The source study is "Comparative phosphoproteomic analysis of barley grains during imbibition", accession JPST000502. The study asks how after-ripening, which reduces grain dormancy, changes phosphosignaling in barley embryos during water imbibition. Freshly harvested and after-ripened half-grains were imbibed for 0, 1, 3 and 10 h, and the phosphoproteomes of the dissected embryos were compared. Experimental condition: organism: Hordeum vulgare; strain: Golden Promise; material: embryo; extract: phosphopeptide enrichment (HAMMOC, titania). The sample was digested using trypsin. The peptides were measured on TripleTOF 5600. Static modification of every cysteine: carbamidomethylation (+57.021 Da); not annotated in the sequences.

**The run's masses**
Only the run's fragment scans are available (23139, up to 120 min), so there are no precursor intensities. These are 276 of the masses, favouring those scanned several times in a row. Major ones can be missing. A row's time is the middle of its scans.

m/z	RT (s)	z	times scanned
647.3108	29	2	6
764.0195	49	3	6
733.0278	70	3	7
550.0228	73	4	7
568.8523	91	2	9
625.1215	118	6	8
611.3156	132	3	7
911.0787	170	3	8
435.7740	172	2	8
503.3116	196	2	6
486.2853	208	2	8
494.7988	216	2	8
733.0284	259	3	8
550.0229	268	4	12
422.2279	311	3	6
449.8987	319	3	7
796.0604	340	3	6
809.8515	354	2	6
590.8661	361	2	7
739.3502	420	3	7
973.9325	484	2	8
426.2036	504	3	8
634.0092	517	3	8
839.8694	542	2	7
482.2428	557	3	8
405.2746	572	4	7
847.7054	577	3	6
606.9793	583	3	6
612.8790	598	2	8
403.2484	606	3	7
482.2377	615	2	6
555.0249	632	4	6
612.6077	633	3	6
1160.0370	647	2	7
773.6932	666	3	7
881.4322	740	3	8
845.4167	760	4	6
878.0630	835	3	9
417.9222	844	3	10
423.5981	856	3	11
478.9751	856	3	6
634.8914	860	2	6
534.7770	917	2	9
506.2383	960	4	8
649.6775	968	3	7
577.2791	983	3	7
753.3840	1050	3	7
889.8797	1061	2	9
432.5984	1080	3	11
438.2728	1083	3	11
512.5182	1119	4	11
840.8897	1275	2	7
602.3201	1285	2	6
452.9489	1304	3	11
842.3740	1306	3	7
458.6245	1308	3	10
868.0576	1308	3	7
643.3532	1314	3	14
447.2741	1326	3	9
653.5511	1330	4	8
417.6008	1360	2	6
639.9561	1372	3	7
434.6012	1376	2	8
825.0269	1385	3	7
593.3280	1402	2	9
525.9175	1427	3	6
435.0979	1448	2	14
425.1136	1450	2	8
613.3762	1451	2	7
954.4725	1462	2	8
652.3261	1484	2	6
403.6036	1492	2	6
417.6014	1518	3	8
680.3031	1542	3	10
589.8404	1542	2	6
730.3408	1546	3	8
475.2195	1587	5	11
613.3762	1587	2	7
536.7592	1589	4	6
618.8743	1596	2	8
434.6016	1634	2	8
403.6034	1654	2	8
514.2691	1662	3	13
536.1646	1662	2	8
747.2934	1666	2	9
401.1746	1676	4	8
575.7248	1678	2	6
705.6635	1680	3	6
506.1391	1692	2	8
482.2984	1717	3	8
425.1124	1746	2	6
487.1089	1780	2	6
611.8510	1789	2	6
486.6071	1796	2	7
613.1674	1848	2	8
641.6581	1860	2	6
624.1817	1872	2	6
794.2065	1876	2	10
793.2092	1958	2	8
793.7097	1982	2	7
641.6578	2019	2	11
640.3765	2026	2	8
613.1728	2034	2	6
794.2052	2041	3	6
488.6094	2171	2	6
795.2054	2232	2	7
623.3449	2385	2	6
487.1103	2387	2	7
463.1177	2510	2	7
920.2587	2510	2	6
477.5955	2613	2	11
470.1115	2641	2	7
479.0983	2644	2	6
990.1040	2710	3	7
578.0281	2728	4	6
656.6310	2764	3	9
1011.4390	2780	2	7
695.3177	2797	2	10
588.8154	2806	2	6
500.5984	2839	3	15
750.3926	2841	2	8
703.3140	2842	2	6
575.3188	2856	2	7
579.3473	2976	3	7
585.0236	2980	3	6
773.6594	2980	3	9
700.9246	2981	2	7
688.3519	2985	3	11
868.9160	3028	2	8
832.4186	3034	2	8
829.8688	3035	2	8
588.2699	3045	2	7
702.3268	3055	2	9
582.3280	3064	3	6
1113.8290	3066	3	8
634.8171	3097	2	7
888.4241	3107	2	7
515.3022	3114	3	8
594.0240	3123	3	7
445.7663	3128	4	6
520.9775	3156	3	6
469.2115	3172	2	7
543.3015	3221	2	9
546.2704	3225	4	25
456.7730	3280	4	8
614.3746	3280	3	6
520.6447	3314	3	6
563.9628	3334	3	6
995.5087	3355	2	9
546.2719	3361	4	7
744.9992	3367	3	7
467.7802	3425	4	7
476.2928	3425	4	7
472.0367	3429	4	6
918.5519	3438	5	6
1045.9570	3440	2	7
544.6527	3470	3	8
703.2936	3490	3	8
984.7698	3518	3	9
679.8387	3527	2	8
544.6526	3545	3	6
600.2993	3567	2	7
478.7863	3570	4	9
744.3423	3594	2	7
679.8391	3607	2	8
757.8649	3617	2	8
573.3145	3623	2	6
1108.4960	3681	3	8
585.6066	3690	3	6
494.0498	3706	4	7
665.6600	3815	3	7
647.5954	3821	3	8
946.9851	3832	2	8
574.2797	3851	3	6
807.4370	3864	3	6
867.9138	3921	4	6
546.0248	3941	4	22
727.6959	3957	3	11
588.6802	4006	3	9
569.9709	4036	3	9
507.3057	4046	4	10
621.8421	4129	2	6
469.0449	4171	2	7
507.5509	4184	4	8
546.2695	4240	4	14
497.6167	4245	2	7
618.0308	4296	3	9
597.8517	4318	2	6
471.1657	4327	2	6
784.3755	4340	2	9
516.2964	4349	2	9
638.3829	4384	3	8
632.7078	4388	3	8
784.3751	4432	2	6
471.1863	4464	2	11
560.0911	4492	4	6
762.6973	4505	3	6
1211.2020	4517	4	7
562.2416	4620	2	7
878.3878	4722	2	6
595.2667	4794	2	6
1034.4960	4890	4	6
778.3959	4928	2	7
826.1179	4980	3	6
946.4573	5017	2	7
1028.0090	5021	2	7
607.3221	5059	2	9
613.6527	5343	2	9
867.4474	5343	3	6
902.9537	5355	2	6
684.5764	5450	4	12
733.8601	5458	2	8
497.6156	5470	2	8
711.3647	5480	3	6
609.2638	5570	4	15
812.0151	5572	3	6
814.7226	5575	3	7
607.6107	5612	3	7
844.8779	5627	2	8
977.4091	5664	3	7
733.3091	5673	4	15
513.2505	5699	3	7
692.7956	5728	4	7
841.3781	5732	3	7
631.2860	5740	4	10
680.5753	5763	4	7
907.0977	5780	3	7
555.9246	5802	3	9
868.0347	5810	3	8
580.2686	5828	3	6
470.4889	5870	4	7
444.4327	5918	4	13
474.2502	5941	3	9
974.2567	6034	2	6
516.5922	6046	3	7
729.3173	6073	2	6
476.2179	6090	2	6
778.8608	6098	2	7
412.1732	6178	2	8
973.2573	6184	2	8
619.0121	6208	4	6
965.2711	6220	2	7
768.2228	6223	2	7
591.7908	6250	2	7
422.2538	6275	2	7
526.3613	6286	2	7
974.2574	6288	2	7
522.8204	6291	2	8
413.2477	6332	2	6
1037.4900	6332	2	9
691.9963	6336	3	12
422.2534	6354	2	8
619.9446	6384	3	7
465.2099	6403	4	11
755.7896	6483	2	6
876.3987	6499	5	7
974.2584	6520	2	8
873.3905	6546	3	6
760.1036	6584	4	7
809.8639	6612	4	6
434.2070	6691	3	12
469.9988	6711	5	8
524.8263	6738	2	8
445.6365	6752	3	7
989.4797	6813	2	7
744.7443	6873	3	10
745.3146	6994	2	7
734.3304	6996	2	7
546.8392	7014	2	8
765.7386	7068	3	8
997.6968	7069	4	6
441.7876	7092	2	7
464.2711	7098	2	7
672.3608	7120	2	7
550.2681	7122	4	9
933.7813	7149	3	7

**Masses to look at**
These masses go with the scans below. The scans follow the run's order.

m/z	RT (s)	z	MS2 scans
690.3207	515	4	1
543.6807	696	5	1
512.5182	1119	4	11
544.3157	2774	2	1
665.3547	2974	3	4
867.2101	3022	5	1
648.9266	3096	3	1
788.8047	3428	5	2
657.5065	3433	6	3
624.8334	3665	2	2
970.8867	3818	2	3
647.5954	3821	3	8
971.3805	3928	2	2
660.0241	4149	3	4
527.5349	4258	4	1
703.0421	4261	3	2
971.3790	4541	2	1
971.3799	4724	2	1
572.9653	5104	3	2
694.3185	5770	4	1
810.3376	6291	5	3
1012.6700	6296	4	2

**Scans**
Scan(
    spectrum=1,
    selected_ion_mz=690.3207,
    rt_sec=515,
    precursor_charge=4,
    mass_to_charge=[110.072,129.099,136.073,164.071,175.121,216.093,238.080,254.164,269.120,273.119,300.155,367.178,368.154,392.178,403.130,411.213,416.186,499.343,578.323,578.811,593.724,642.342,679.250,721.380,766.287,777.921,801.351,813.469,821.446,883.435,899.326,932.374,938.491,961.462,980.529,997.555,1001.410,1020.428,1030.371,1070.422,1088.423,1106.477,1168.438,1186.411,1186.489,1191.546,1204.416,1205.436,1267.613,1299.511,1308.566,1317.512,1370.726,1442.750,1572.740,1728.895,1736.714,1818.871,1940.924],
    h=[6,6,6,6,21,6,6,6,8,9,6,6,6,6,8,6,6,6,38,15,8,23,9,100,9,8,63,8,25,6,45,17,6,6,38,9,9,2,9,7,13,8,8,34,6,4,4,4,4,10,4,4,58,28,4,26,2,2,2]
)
Putative peptide: RNAS[+79.9663]TSSDMSSLASQGTPSNSAPLRR - possible; else RNAST[+79.9663]SSDMSSLASQGTPSNSAPLRR - unlikely; else RNASTS[+79.9663]SDMSSLASQGTPSNSAPLRR - unlikely
Same sequence; the site is what is uncertain.
Explained peaks (first sequence):
mz,ion
175.121,y1
273.119,internal-SQG
411.213,b4-H3PO4
578.323,y11++
593.724,b11-H2O++
642.342,y12++
679.250,b6-H2O
721.380,y14++
766.287,b7-H2O
777.921,y15++
801.351,b8-H3PO4
813.469,y7
821.446,y16++
899.326,b8
932.374,b9-H3PO4
980.529,y9-NH3
997.555,y9
1030.371,b9
1186.411,b11-H2O
1204.416,b11
1299.511,b12-H2O
1317.512,b12
1370.726,y13
1728.895,y17

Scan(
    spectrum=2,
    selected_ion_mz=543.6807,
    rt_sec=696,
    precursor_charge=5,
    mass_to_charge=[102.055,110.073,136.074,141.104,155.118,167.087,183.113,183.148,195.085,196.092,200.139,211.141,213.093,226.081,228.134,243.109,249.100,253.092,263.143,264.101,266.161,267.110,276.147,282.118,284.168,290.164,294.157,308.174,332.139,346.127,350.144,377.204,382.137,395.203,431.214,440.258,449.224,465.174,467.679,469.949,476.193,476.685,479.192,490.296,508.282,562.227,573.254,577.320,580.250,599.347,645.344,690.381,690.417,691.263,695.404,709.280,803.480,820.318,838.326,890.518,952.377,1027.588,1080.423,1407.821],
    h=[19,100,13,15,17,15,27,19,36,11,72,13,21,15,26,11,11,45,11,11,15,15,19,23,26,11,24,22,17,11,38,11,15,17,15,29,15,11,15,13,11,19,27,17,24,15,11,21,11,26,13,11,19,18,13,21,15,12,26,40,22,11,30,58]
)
Putative peptide: NLPDHETEENQPIIGHSIIHGVHK - probable
Explained peaks:
mz,ion
102.055,immonium E
110.073,immonium H
200.139,a2
228.134,b2
266.161,y2-H2O
282.118,internal-GHS
284.168,y2
294.157,internal-HGV
308.174,internal-IGH
350.144,internal-PDH
382.137,internal-DHE
395.203,internal-IGHS
431.214,internal-HGVH
440.258,y4
469.949,y13+++
577.320,y5
599.347,y11++
690.417,y6
695.404,y13-H2O++
709.280,internal-PDHETE
803.480,y7
890.518,y8
1027.588,y9
1407.821,y13

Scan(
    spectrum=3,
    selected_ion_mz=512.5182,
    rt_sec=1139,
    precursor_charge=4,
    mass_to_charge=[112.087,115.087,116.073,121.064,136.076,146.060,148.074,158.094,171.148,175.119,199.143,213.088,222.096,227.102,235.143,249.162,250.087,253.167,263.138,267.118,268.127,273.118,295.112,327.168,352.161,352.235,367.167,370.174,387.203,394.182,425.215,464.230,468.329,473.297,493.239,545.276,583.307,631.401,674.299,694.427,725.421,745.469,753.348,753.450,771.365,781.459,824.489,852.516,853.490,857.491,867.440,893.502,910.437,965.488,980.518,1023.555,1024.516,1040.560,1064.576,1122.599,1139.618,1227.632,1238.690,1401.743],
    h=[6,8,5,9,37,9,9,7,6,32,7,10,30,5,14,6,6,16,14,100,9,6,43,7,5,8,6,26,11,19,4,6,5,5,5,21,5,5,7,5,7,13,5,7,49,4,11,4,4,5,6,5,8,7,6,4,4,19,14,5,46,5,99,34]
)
Putative peptide: DVQRM[+15.9949]YVVLRPESAPDR - probable
Explained peaks:
mz,ion
112.087,immonium R-NH3
136.076,immonium Y
158.094,y1-NH3
171.148,internal-VV-CO
175.119,y1
199.143,internal-VV
213.088,internal-PD
227.102,internal-PE
235.143,internal-YV-CO
263.138,internal-YV
273.118,y2-NH3
370.174,y3-NH3
387.203,y3
464.230,y8++
468.329,internal-VVLR
545.276,y5
674.299,y6
753.348,y7-H2O
771.365,y7
910.437,y8-NH3
1040.560,y9
1122.599,y10-NH3
1139.618,y10
1238.690,y11
1401.743,y12

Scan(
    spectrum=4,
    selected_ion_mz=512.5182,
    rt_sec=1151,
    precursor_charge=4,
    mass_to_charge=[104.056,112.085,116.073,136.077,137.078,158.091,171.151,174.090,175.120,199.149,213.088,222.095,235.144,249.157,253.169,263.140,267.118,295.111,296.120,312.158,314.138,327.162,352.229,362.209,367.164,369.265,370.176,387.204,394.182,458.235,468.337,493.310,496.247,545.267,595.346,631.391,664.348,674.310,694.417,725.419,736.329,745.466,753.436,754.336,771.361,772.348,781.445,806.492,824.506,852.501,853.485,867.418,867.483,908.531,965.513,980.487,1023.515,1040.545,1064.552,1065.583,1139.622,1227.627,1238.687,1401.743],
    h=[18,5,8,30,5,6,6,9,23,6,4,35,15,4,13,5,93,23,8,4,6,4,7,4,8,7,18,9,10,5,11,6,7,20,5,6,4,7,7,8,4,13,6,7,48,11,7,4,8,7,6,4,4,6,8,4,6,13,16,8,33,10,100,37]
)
The same precursor as scan 3 and at about the same time. Shared peaks include scan 3's y3, y5, y6, y7, y9, y10, y11 and y12.
Putative peptide: DVQRM[+15.9949]YVVLRPESAPDR - probable
Explained peaks:
mz,ion
112.085,immonium R-NH3
136.077,immonium Y
158.091,y1-NH3
175.120,y1
213.088,internal-PD
235.144,internal-YV-CO
263.140,internal-YV
362.209,internal-YVV
370.176,y3-NH3
387.204,y3
458.235,y4
545.267,y5
674.310,y6
754.336,y7-NH3
771.361,y7
1023.515,y9-NH3
1040.545,y9
1139.622,y10
1238.687,y11
1401.743,y12

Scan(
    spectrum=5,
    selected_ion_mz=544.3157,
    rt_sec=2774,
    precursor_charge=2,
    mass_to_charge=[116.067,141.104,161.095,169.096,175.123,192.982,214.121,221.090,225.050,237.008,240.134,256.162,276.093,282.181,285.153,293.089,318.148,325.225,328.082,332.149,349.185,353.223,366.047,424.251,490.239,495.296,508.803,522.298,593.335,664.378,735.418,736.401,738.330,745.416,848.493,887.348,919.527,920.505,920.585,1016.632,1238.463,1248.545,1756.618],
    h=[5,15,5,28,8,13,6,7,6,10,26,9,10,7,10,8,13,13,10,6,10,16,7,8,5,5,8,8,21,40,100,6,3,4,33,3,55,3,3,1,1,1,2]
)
Putative peptide: APAIAAAAYLR - confident
Explained peaks:
mz,ion
141.104,a2
169.096,b2
240.134,b3
256.162,internal-AIA
282.181,internal-PAI
285.153,internal-AAAA
325.225,a4
353.223,b4
424.251,b5
495.296,b6
508.803,y10++
522.298,y4
593.335,y5
664.378,y6
735.418,y7
848.493,y8
919.527,y9

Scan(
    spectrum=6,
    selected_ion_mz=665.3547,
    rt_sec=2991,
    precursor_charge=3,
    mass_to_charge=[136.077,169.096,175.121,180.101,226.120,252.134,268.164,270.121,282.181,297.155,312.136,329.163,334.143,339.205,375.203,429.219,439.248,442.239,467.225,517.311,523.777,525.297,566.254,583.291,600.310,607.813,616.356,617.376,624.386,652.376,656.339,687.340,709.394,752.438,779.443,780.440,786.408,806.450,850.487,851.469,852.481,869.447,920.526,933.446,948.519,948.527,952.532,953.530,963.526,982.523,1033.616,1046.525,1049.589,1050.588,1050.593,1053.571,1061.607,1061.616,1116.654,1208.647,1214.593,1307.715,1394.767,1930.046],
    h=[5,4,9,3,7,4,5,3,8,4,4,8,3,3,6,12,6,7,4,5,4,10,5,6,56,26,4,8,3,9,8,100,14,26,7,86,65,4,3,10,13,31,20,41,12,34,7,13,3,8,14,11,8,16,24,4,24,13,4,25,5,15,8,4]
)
Putative peptide: GDRLPLGAPALM[+15.9949]VSPQAER - confident
Explained peaks:
mz,ion
169.096,internal-AP
175.121,y1
226.120,internal-PQ
252.134,y4++
268.164,internal-PLG
282.181,internal-PAL
297.155,internal-PQA
312.136,b3-NH3
329.163,b3
334.143,internal-M[+15.9949]VS
339.205,internal-PLGA
375.203,y3
429.219,internal-PALM[+15.9949]
439.248,b9++
442.239,b4
467.225,y8++
523.777,y9++
583.291,y5-NH3
600.310,y5
607.813,y11++
624.386,a6
652.376,b6
687.340,y6
709.394,b7
752.438,a8
780.440,b8
786.408,y7
869.447,y8-CH4SO
920.526,a10
933.446,y8
948.527,b10
1033.616,a11
1046.525,y9
1053.571,y10-CH4SO
1061.607,b11
1208.647,b12
1307.715,b13
1394.767,b14

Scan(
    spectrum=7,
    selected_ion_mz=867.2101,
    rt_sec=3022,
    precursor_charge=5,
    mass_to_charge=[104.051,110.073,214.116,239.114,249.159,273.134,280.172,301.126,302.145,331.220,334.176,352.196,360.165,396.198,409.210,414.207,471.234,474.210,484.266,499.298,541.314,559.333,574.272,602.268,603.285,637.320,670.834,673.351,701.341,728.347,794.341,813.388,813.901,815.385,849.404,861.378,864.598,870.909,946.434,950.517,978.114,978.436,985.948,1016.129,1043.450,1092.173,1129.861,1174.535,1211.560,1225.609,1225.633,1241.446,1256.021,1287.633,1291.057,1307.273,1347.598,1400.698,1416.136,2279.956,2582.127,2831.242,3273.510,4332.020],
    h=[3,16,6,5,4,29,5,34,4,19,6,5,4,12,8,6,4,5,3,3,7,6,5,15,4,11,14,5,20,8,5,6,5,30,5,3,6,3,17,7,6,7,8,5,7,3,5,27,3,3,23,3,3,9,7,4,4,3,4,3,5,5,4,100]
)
Putative peptide: HYIGMVNMLDILTHIAETGHDDDDAVDDGGGSPPVDLDRR - probable
Explained peaks:
mz,ion
104.051,immonium M
110.073,immonium H
239.114,internal-TH
273.134,a2
280.172,y4++
301.126,b2
331.220,y2
334.176,internal-YIG
352.196,y9+++
396.198,b3-H2O
409.210,y12+++
414.207,b3
471.234,b4
484.266,y8++
541.314,y4-H2O
559.333,y4
602.268,b5
637.320,internal-PPVDLD
670.834,y13++
673.351,a6
701.341,b6
728.347,y14++
794.341,y23+++
813.388,y16++
815.385,b7
870.909,y17++
946.434,b8
950.517,y8-NH3
978.114,y28+++
985.948,y19++
1043.450,y20++
1174.535,b10
1225.633,y12
1287.633,b11
1291.057,y25++
1347.598,y26++
1400.698,b12
1416.136,y27++
2279.956,y22
2831.242,y27
3273.510,y31

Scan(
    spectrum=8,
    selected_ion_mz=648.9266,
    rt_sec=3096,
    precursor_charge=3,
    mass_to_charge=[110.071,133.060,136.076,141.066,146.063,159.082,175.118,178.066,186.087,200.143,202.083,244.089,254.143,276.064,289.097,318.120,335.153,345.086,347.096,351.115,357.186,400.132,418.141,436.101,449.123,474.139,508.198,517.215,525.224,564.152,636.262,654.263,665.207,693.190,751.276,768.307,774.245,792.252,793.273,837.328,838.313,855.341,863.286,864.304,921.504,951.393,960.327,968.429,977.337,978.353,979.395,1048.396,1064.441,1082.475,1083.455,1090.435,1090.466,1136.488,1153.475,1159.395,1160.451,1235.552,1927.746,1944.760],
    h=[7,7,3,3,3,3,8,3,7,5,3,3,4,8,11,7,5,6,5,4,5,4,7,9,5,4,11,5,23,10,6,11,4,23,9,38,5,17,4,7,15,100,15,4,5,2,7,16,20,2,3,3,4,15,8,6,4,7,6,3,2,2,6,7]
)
Putative peptide: DCCQEVANISNEW[+3.9949]CR - probable
Explained peaks:
mz,ion
175.118,y1
186.087,internal-AN
202.083,internal-SN
276.064,b2
289.097,internal-CQ
318.120,y2-NH3
335.153,y2
418.141,internal-CQE
436.101,b3
449.123,internal-CCQ
508.198,y3-NH3
525.224,y3
564.152,b4
636.262,y4-H2O
654.263,y4
693.190,b5
751.276,y5-NH3
768.307,y5
774.245,b6-H2O
792.252,b6
837.328,y6-H2O
838.313,y6-NH3
855.341,y6
863.286,b7
951.393,y7-NH3
960.327,b8-NH3
968.429,y7
977.337,b8
1064.441,y8-H2O
1082.475,y8
1090.435,b9
1136.488,y9-NH3
1160.451,b10-NH3
1235.552,y10-NH3
1944.760,prec

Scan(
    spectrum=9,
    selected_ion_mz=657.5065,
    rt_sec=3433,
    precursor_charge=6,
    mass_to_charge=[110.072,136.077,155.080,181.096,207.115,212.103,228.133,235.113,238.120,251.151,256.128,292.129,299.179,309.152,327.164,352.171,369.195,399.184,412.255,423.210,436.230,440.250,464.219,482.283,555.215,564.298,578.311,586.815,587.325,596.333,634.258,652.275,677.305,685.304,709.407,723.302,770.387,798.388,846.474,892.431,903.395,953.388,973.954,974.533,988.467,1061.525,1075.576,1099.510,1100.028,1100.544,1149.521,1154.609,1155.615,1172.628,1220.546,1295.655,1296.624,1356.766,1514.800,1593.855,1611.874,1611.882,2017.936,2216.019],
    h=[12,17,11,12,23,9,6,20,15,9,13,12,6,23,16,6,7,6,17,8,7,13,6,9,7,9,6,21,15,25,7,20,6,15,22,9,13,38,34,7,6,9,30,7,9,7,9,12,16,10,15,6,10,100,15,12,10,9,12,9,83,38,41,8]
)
Putative peptide: AYGAQGHLPVSDVPHGSGTDAPTIPGTALPTQHLNLHGR - probable
Explained peaks:
mz,ion
110.072,immonium H
136.077,immonium Y
155.080,internal-PG
207.115,a2
228.133,internal-LN
238.120,internal-PGT-H2O
251.151,internal-HL
256.128,internal-PGT
292.129,b3
327.164,internal-PTQ
352.171,y3-NH3
369.195,y3
399.184,internal-PVSD
436.230,internal-QGHL
440.250,internal-LPTQ
482.283,y4
578.311,y10-NH3++
586.815,y10++
596.333,y5
685.304,b7
709.407,y6
798.388,b8
846.474,y7
973.954,b20++
974.533,y8
1075.576,y9
1099.510,b23-H2O++
1100.028,b23-NH3++
1154.609,y10-H2O
1155.615,y10-NH3
1172.628,y10
1295.655,b13
1356.766,y12
1514.800,y14
1593.855,y15-H2O
1611.874,y15
2017.936,b21
2216.019,b23

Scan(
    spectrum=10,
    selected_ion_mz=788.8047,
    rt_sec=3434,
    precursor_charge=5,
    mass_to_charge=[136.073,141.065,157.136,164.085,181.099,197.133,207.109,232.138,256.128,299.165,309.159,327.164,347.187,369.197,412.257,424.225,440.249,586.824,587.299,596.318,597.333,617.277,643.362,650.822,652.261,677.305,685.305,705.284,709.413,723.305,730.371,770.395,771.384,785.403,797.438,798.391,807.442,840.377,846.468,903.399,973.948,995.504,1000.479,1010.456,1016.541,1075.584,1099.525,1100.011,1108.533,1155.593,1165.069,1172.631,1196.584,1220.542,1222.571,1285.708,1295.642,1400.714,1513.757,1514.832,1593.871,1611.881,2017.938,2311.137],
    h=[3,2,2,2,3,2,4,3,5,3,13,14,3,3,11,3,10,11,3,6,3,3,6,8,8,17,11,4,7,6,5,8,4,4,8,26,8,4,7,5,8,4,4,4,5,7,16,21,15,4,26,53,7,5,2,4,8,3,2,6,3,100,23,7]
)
The same neutral mass as scan 9, at another charge and at about the same time. Recurring here: scan 9's y5, y6, y7, y9, y10, y10++, y14 and y15.
Putative peptide: AYGAQGHLPVSDVPHGSGTDAPTIPGTALPTQHLNLHGR - probable
Explained peaks:
mz,ion
136.073,immonium Y
207.109,a2
232.138,y2
256.128,internal-PGT
327.164,internal-PTQ
369.197,y3
440.249,internal-LPTQ
586.824,y10++
596.318,y5
643.362,y11++
685.305,b7
709.413,y6
770.395,a8
785.403,y23+++
797.438,y15-H2O++
798.391,b8
846.468,y7
973.948,b20++
1000.479,b21-H2O++
1075.584,y9
1099.525,b23-H2O++
1100.011,b23-NH3++
1108.533,b23++
1155.593,y10-NH3
1165.069,b24++
1172.631,y10
1196.584,b12
1285.708,y11
1295.642,b13
1514.832,y14
1593.871,y15-H2O
1611.881,y15
2017.938,b21
2311.137,b24-H2O

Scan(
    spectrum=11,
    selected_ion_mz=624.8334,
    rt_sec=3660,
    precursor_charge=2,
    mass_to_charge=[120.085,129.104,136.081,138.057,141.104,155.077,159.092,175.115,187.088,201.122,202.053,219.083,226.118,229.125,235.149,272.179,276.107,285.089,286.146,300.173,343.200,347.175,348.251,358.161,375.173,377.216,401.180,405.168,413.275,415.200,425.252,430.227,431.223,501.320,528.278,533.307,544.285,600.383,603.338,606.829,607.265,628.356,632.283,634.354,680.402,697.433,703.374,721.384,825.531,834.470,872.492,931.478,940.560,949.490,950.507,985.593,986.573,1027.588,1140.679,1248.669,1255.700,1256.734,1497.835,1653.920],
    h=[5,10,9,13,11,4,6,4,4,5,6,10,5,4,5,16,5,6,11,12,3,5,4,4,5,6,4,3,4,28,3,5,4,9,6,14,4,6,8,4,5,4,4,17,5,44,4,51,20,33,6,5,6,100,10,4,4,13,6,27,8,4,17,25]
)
Putative peptide: LWDLSTGVTTR - confident
Explained peaks:
mz,ion
159.092,immonium W
175.115,y1
201.122,internal-LS
272.179,a2
300.173,b2
377.216,y3
415.200,b3
528.278,b4
533.307,y5
634.354,y6
703.374,y7-H2O
721.384,y7
834.470,y8
931.478,y9-H2O
949.490,y9
1248.669,prec

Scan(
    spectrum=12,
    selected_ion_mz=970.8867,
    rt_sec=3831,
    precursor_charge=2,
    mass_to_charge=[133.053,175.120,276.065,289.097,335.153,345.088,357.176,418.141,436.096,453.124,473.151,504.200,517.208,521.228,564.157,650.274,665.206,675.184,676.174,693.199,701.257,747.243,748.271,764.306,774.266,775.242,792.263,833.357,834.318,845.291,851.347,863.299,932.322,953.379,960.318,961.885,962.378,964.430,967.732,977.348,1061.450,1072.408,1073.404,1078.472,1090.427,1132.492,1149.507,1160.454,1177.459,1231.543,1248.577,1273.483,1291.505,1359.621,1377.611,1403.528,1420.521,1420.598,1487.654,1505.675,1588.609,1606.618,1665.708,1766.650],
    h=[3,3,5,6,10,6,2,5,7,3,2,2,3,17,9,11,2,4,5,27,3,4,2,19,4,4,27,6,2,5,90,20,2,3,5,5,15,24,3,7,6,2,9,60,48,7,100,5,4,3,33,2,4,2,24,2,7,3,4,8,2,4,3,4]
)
Relative to scan 8, the neutral mass is about 4.00 Da lighter. Recurring here: that scan's b4, b5, b6, b7, b8, b9, y1 and y2. Moved by the same mass: that scan's y3 to 521.228, y4 to 650.274, y5 to 764.306, y6 to 851.347, y7 to 964.430.
Putative peptide: DCCQEVANISNEWCR - confident
Explained peaks:
mz,ion
175.120,y1
276.065,b2
289.097,internal-CQ
335.153,y2
357.176,internal-QEV
418.141,internal-CQE
436.096,b3
504.200,y3-NH3
517.208,internal-CQEV
521.228,y3
564.157,b4
650.274,y4
675.184,b5-H2O
676.174,b5-NH3
693.199,b5
764.306,y5
774.266,b6-H2O
775.242,b6-NH3
792.263,b6
833.357,y13++
834.318,y6-NH3
845.291,b7-H2O
851.347,y6
863.299,b7
960.318,b8-NH3
961.885,prec-H2O++
962.378,prec-NH3++
964.430,y7
977.348,b8
1061.450,y8-NH3
1072.408,b9-H2O
1073.404,b9-NH3
1078.472,y8
1090.427,b9
1132.492,y9-NH3
1149.507,y9
1177.459,b10
1231.543,y10-NH3
1248.577,y10
1273.483,b11-H2O
1291.505,b11
1359.621,y11-H2O
1377.611,y11
1403.528,b12-NH3
1487.654,y12-H2O
1505.675,y12
1588.609,b13-H2O
1606.618,b13
1665.708,y13
1766.650,b14

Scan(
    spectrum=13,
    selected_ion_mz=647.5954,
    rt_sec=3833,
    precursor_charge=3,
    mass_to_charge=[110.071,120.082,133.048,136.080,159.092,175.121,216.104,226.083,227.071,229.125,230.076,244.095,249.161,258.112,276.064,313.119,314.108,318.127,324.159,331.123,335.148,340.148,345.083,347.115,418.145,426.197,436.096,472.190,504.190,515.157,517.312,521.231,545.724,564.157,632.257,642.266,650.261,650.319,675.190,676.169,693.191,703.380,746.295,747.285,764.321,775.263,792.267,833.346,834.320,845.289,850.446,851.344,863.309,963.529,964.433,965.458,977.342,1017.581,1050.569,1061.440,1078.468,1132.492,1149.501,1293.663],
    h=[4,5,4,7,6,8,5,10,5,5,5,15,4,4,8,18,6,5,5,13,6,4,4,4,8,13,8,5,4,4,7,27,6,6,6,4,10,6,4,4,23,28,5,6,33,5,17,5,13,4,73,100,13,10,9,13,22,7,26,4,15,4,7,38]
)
Same neutral mass as scan 12, at another charge and at about the same time. The peaks in common include scan 12's y3, y4, y5, y6, y7, y8, y9 and y13++.
Putative peptide: DCCQEVANISNEWCR - confident
Explained peaks:
mz,ion
159.092,immonium W
175.121,y1
226.083,internal-NE-H2O
244.095,internal-NE
276.064,b2
318.127,y2-NH3
331.123,internal-SNE
335.148,y2
347.115,internal-WC
436.096,b3
521.231,y3
564.157,b4
632.257,y4-H2O
650.261,y4
675.190,b5-H2O
676.169,b5-NH3
693.191,b5
746.295,y5-H2O
747.285,y5-NH3
764.321,y5
792.267,b6
833.346,y13++
834.320,y6-NH3
845.289,b7-H2O
851.344,y6
863.309,b7
964.433,y7
977.342,b8
1061.440,y8-NH3
1078.468,y8
1132.492,y9-NH3
1149.501,y9

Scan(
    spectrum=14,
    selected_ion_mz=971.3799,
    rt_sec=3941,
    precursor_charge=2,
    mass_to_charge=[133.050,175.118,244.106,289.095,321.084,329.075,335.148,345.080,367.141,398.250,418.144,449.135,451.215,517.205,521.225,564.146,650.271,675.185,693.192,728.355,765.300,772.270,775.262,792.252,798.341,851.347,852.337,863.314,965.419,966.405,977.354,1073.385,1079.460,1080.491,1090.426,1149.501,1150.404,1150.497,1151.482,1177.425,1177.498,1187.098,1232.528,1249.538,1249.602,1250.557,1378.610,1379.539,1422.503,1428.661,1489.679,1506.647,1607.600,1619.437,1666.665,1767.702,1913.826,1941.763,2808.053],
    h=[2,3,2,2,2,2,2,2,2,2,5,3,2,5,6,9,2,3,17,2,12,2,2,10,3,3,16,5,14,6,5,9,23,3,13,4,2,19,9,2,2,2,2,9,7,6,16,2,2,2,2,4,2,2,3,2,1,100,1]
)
Compared with scan 13, the neutral mass is about 0.98 Da heavier. Shared peaks include that scan's b5, b6, b7, b8, y1, y2, y3 and y4. Moved by the same mass: scan 13's y5 to 765.300, y6 to 852.337, y7 to 965.419, y8 to 1079.460, y9 to 1150.497.
Putative peptide: DCCQEVANISN[+0.9840]EWCR - confident
Explained peaks:
mz,ion
175.118,y1
289.095,internal-CQ
335.148,y2
517.205,internal-CQEV
521.225,y3
564.146,b4
650.271,y4
675.185,b5-H2O
693.192,b5
765.300,y5
792.252,b6
852.337,y6
863.314,b7
965.419,y7
977.354,b8
1073.385,b9-NH3
1079.460,y8
1090.426,b9
1150.497,y9
1232.528,y10-NH3
1249.538,y10
1378.610,y11
1506.647,y12
1607.600,b13
1666.665,y13

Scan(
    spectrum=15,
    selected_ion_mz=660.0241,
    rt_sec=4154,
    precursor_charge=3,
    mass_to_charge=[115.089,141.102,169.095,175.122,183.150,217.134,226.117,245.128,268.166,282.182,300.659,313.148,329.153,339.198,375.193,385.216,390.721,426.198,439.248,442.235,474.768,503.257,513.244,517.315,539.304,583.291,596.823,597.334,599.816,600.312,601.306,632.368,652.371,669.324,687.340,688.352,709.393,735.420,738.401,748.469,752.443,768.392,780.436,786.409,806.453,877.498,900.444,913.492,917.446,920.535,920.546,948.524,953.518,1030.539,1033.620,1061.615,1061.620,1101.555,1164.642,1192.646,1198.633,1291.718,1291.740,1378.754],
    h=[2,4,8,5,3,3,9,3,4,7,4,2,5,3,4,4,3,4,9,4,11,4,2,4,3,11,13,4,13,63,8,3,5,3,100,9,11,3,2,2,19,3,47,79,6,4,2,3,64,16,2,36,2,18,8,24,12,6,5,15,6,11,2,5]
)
Against scan 6, this peptide measures about 15.99 Da lighter. The peaks in common include that scan's b9++, b10, b11, y1, y3, y5, y6 and y7. Shifted by that mass: scan 6's b12 to 1192.646, b13 to 1291.718, b14 to 1378.754, y8 to 917.446, y9 to 1030.539.
Putative peptide: GDRLPLGAPALMVSPQAER - confident
Explained peaks:
mz,ion
175.122,y1
226.117,internal-PQ
268.166,internal-PLG
282.182,internal-PAL
300.659,y5++
313.148,internal-SPQ
329.153,b3
375.193,y3
385.216,internal-DRL
390.721,b8++
426.198,internal-PQAE
439.248,b9++
442.235,b4
474.768,b10++
503.257,y4
539.304,b5
583.291,y5-NH3
596.823,b12++
599.816,y11++
600.312,y5
652.371,b6
669.324,y6-H2O
687.340,y6
709.393,b7
738.401,b15++
752.443,a8
768.392,y7-H2O
780.436,b8
786.409,y7
877.498,b9
917.446,y8
920.535,a10
948.524,b10
1030.539,y9
1033.620,a11
1061.615,b11
1101.555,y10
1192.646,b12
1198.633,y11
1291.718,b13
1378.754,b14

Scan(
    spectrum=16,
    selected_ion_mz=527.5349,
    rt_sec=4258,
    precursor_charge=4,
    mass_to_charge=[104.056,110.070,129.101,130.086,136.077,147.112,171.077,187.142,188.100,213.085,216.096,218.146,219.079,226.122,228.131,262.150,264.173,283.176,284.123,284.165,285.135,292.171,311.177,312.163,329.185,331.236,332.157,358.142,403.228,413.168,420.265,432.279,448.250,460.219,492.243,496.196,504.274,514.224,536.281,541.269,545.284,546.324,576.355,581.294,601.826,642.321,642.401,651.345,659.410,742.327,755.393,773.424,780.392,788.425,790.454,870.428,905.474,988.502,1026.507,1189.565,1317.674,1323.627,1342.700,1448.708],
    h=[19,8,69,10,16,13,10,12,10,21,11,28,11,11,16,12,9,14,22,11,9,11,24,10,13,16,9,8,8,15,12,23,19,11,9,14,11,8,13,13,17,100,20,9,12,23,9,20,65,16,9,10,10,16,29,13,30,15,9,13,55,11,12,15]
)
Putative peptide: KYGVKPDAETLDMLNTIAK - confident
Explained peaks:
mz,ion
129.101,y1-H2O
130.086,y1-NH3
136.077,immonium Y
147.112,y1
213.085,internal-PD
216.096,internal-NT
218.146,y2
264.173,a2
284.123,internal-PDA
292.171,b2
331.236,y3
332.157,b3-NH3
413.168,internal-PDAE
432.279,y4
448.250,b4
460.219,internal-MLNT
536.281,b10-H2O++
545.284,b10++
546.324,y5
576.355,b5
601.826,b11++
651.345,y12-H2O++
659.410,y6
773.424,y7-NH3
788.425,b7
790.454,y7
905.474,y8
988.502,b9
1317.674,b12
1448.708,b13

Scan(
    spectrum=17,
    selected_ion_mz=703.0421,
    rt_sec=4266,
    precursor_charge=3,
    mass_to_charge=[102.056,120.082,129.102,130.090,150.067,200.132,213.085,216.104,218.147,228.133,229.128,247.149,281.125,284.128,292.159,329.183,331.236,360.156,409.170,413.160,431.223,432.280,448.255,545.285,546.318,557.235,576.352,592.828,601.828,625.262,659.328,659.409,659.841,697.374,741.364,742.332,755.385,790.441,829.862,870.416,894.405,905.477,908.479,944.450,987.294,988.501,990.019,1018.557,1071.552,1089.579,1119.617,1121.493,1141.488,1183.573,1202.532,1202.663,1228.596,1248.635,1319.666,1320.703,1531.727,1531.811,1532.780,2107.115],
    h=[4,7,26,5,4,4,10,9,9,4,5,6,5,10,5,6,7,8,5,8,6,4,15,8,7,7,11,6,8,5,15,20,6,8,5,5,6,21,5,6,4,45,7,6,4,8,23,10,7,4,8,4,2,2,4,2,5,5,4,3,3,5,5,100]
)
Same neutral mass as scan 16, in a different charge state and at about the same time. Recurring here: scan 16's b11++, y2, y3, y4, y5, y6, y7 and y8.
Putative peptide: KYGVKPDAETLDMLNTIAK - confident
Explained peaks:
mz,ion
102.056,immonium E
129.102,y1-H2O
213.085,internal-PD
218.147,y2
228.133,internal-LN
329.183,internal-LNT
331.236,y3
360.156,internal-LDM
431.223,b4-NH3
432.280,y4
448.255,b4
545.285,b10++
546.318,y5
576.352,b5
592.828,b11-H2O++
601.828,b11++
659.328,b12++
659.409,y6
697.374,prec-NH3+++
790.441,y7
905.477,y8
908.479,y17++
988.501,b9
990.019,y18++
1018.557,y9
1071.552,b10-H2O
1089.579,b10
1119.617,y10
1202.663,b11
1248.635,y11
1319.666,y12
2107.115,prec

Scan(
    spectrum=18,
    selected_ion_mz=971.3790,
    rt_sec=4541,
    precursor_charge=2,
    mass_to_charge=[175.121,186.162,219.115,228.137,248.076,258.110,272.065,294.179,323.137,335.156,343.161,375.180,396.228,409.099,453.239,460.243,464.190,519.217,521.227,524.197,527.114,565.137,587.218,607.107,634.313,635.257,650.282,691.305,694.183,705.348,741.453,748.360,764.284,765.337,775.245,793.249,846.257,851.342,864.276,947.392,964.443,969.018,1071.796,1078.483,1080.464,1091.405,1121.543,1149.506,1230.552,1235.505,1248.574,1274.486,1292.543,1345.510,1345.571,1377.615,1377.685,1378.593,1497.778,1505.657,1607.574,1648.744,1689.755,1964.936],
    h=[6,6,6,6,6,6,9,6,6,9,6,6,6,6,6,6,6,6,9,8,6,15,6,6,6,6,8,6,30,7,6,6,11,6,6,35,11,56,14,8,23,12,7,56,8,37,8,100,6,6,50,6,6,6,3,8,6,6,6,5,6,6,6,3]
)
Same precursor as scan 14, but 10 min later. A modification may sit on another residue here, which would move the fragments between the two sites. Shared peaks include scan 14's y1, y2, y3 and y4.
Putative peptide: DCCQ[+0.9840]EVANISNEWCR - probable
Explained peaks:
mz,ion
175.121,y1
335.156,y2
521.227,y3
565.137,b4
650.282,y4
694.183,b5
775.245,b6-H2O
793.249,b6
851.342,y6
864.276,b7
947.392,y7-NH3
964.443,y7
1078.483,y8
1091.405,b9
1149.506,y9
1230.552,y10-H2O
1248.574,y10
1274.486,b11-H2O
1377.615,y11

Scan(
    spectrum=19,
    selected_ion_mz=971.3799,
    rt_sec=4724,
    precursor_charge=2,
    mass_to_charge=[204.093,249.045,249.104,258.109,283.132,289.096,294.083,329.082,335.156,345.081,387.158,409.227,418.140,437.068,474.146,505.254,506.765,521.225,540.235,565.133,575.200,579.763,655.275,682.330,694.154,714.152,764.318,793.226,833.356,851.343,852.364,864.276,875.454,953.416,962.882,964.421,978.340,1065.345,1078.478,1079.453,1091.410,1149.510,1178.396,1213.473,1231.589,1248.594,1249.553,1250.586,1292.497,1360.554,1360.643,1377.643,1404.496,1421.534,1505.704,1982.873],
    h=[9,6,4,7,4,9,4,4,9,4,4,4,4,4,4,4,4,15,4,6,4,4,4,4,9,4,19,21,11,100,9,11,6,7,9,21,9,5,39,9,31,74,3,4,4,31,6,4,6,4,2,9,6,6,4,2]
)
Same precursor as scan 18, but 3 min later. Recurring here: scan 18's b9, y2, y3, y6, y8, y9, y10 and y11.
Putative peptide: DCCQ[+0.9840]EVANISNEWCR - probable
Explained peaks:
mz,ion
335.156,y2
521.225,y3
565.133,b4
764.318,y5
851.343,y6
864.276,b7
962.882,prec-NH3++
964.421,y7
978.340,b8
1078.478,y8
1091.410,b9
1149.510,y9
1248.594,y10
1292.497,b11
1377.643,y11
1404.496,b12-NH3
1421.534,b12

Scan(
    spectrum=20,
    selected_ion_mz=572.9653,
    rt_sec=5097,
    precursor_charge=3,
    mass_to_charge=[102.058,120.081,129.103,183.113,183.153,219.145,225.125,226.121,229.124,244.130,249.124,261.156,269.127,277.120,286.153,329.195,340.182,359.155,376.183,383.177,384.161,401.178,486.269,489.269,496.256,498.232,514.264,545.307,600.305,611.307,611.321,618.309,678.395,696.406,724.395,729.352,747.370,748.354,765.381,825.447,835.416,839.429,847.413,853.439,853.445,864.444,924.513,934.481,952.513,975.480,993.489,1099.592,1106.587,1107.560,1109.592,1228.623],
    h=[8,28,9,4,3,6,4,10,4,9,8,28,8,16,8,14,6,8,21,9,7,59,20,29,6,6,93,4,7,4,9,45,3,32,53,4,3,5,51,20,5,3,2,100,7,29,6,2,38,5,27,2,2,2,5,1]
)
Putative peptide: ERDIPIEVFELDNK - confident
Explained peaks:
mz,ion
120.081,immonium F
129.103,y1-H2O
244.130,y2-NH3
249.124,b4-NH3++
261.156,y2
269.127,b2-NH3
277.120,internal-FE
286.153,b2
359.155,y3-NH3
376.183,y3
401.178,b3
486.269,a4
489.269,y4
496.256,b4-H2O
514.264,b4
600.305,y5-H2O
611.321,b5
618.309,y5
696.406,a6
724.395,b6
747.370,y6-H2O
748.354,y6-NH3
765.381,y6
825.447,a7
847.413,y7-NH3
853.439,b7
864.444,y7
924.513,a8
952.513,b8
975.480,y8-H2O
993.489,y8
1099.592,b9
1106.587,y9
1228.623,b10

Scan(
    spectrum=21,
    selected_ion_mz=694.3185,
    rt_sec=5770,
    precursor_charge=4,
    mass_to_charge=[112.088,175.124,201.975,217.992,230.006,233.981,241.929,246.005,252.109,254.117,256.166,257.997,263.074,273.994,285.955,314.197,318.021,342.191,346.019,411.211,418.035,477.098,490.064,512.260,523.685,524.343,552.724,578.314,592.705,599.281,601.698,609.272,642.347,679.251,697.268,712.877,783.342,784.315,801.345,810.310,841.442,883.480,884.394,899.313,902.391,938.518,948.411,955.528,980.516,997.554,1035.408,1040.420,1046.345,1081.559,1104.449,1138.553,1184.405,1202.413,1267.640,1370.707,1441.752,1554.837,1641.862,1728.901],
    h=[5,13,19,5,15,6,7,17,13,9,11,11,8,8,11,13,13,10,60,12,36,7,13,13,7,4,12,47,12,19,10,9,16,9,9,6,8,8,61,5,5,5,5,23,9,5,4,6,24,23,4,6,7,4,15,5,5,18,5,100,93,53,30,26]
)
Putative peptide: RNAS[+79.9663]TSSDM[+15.9949]SSLASQGTPSNSAPLRR - likely; else RNASTS[+79.9663]SDM[+15.9949]SSLASQGTPSNSAPLRR - unlikely; else RNAST[+79.9663]SSDM[+15.9949]SSLASQGTPSNSAPLRR - unlikely
Same sequence; the site is what is uncertain.
Explained peaks (first sequence):
mz,ion
112.088,immonium R-NH3
314.197,a3
342.191,b3
411.211,b4-H3PO4
512.260,b5-H3PO4
523.685,b9++
578.314,y11++
599.281,b6-H3PO4
642.347,y12++
679.251,b6-H2O
697.268,b6
712.877,y14-NH3++
801.345,b8-H3PO4
810.310,b15++
883.480,y8-NH3
899.313,b8
980.516,y9-NH3
997.554,y9
1035.408,b10-H3PO4
1046.345,b9
1081.559,y10-NH3
1202.413,b11-H2O
1370.707,y13
1441.752,y14
1554.837,y15
1641.862,y16
1728.901,y17

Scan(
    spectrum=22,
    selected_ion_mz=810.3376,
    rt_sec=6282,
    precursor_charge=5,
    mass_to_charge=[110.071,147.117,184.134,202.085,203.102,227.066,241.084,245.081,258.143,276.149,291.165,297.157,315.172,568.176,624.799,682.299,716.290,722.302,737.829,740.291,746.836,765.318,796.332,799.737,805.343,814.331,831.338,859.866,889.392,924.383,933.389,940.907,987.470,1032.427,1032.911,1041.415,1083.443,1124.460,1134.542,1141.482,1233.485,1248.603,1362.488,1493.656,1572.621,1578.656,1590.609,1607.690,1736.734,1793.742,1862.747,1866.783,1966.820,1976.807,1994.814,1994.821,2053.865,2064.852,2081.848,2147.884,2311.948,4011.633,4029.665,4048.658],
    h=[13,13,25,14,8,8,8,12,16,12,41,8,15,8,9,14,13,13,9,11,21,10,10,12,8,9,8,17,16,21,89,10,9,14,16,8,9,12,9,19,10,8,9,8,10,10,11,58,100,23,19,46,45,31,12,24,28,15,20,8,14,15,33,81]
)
Putative peptide: NSIAGHGHDHDHGQDTGGSNSTEEDEDDAAMREAEVEK - probable
Explained peaks:
mz,ion
110.071,immonium H
202.085,b2
258.143,y2-H2O
297.157,b3-H2O
315.172,b3
624.799,y11++
737.829,y13-H2O++
746.836,y13++
814.331,b24+++
831.338,b16-H2O++
859.866,b17-H2O++
889.392,b9
924.383,y16-H2O++
933.389,y16++
1032.427,b21-H2O++
1032.911,b21-NH3++
1041.415,b21++
1083.443,b22-NH3++
1124.460,b11-NH3
1141.482,b11
1248.603,y11
1578.656,b15
1607.690,y14
1736.734,b17
1793.742,b18
1862.747,b19-H2O
1966.820,y17
1976.807,b20-H2O
1994.814,b20
2053.865,y18
2064.852,b21-NH3
2081.848,b21
2311.948,b23

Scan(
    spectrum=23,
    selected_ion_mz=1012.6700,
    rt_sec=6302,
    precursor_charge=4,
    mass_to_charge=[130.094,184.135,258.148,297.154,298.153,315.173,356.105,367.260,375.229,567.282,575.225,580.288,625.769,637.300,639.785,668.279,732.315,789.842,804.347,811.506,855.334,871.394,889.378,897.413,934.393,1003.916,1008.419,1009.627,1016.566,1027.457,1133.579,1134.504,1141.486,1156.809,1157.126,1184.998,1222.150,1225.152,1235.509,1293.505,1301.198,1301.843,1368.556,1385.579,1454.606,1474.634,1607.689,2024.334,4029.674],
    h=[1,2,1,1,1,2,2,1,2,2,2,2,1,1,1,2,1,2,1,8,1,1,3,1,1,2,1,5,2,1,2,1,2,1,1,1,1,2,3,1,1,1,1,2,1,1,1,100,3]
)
The same neutral mass as scan 22, at another charge and at about the same time. The peaks in common include that scan's b9, b11 and y14.
Putative peptide: NSIAGHGHDHDHGQDTGGSNSTEEDEDDAAMREAEVEK - probable
Explained peaks:
mz,ion
258.148,y2-H2O
297.154,b3-H2O
375.229,y3
567.282,y10++
580.288,b6
637.300,b7
668.279,b13++
732.315,b14++
804.347,y14++
871.394,b9-H2O
889.378,b9
1008.419,prec-NH3++++
1133.579,y10
1141.486,b11
1156.809,y32+++
1184.998,y22++
1225.152,b35+++
1235.509,y23++
1301.198,b37+++
1385.579,y26++
1474.634,y13-H2O
1607.689,y14
2024.334,prec++

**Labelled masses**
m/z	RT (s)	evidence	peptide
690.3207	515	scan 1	RNAS[+79.9663]TSSDMSSLASQGTPSNSAPLRR (site uncertain)
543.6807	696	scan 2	NLPDHETEENQPIIGHSIIHGVHK
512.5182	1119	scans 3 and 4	DVQRM[+15.9949]YVVLRPESAPDR
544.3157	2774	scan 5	APAIAAAAYLR
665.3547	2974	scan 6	GDRLPLGAPALM[+15.9949]VSPQAER
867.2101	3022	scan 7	HYIGMVNMLDILTHIAETGHDDDDAVDDGGGSPPVDLDRR
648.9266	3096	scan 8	DCCQEVANISNEW[+3.9949]CR
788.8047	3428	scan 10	AYGAQGHLPVSDVPHGSGTDAPTIPGTALPTQHLNLHGR
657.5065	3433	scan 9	AYGAQGHLPVSDVPHGSGTDAPTIPGTALPTQHLNLHGR
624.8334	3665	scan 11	LWDLSTGVTTR
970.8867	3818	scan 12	DCCQEVANISNEWCR
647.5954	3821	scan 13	DCCQEVANISNEWCR
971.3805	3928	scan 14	DCCQEVANISN[+0.9840]EWCR
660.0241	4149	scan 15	GDRLPLGAPALMVSPQAER
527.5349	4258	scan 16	KYGVKPDAETLDMLNTIAK
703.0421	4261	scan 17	KYGVKPDAETLDMLNTIAK
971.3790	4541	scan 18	DCCQ[+0.9840]EVANISNEWCR
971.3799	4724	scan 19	DCCQ[+0.9840]EVANISNEWCR
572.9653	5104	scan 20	ERDIPIEVFELDNK
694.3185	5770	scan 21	RNAS[+79.9663]TSSDM[+15.9949]SSLASQGTPSNSAPLRR (site uncertain)
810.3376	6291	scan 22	NSIAGHGHDHDHGQDTGGSNSTEEDEDDAAMREAEVEK
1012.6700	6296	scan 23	NSIAGHGHDHDHGQDTGGSNSTEEDEDDAAMREAEVEK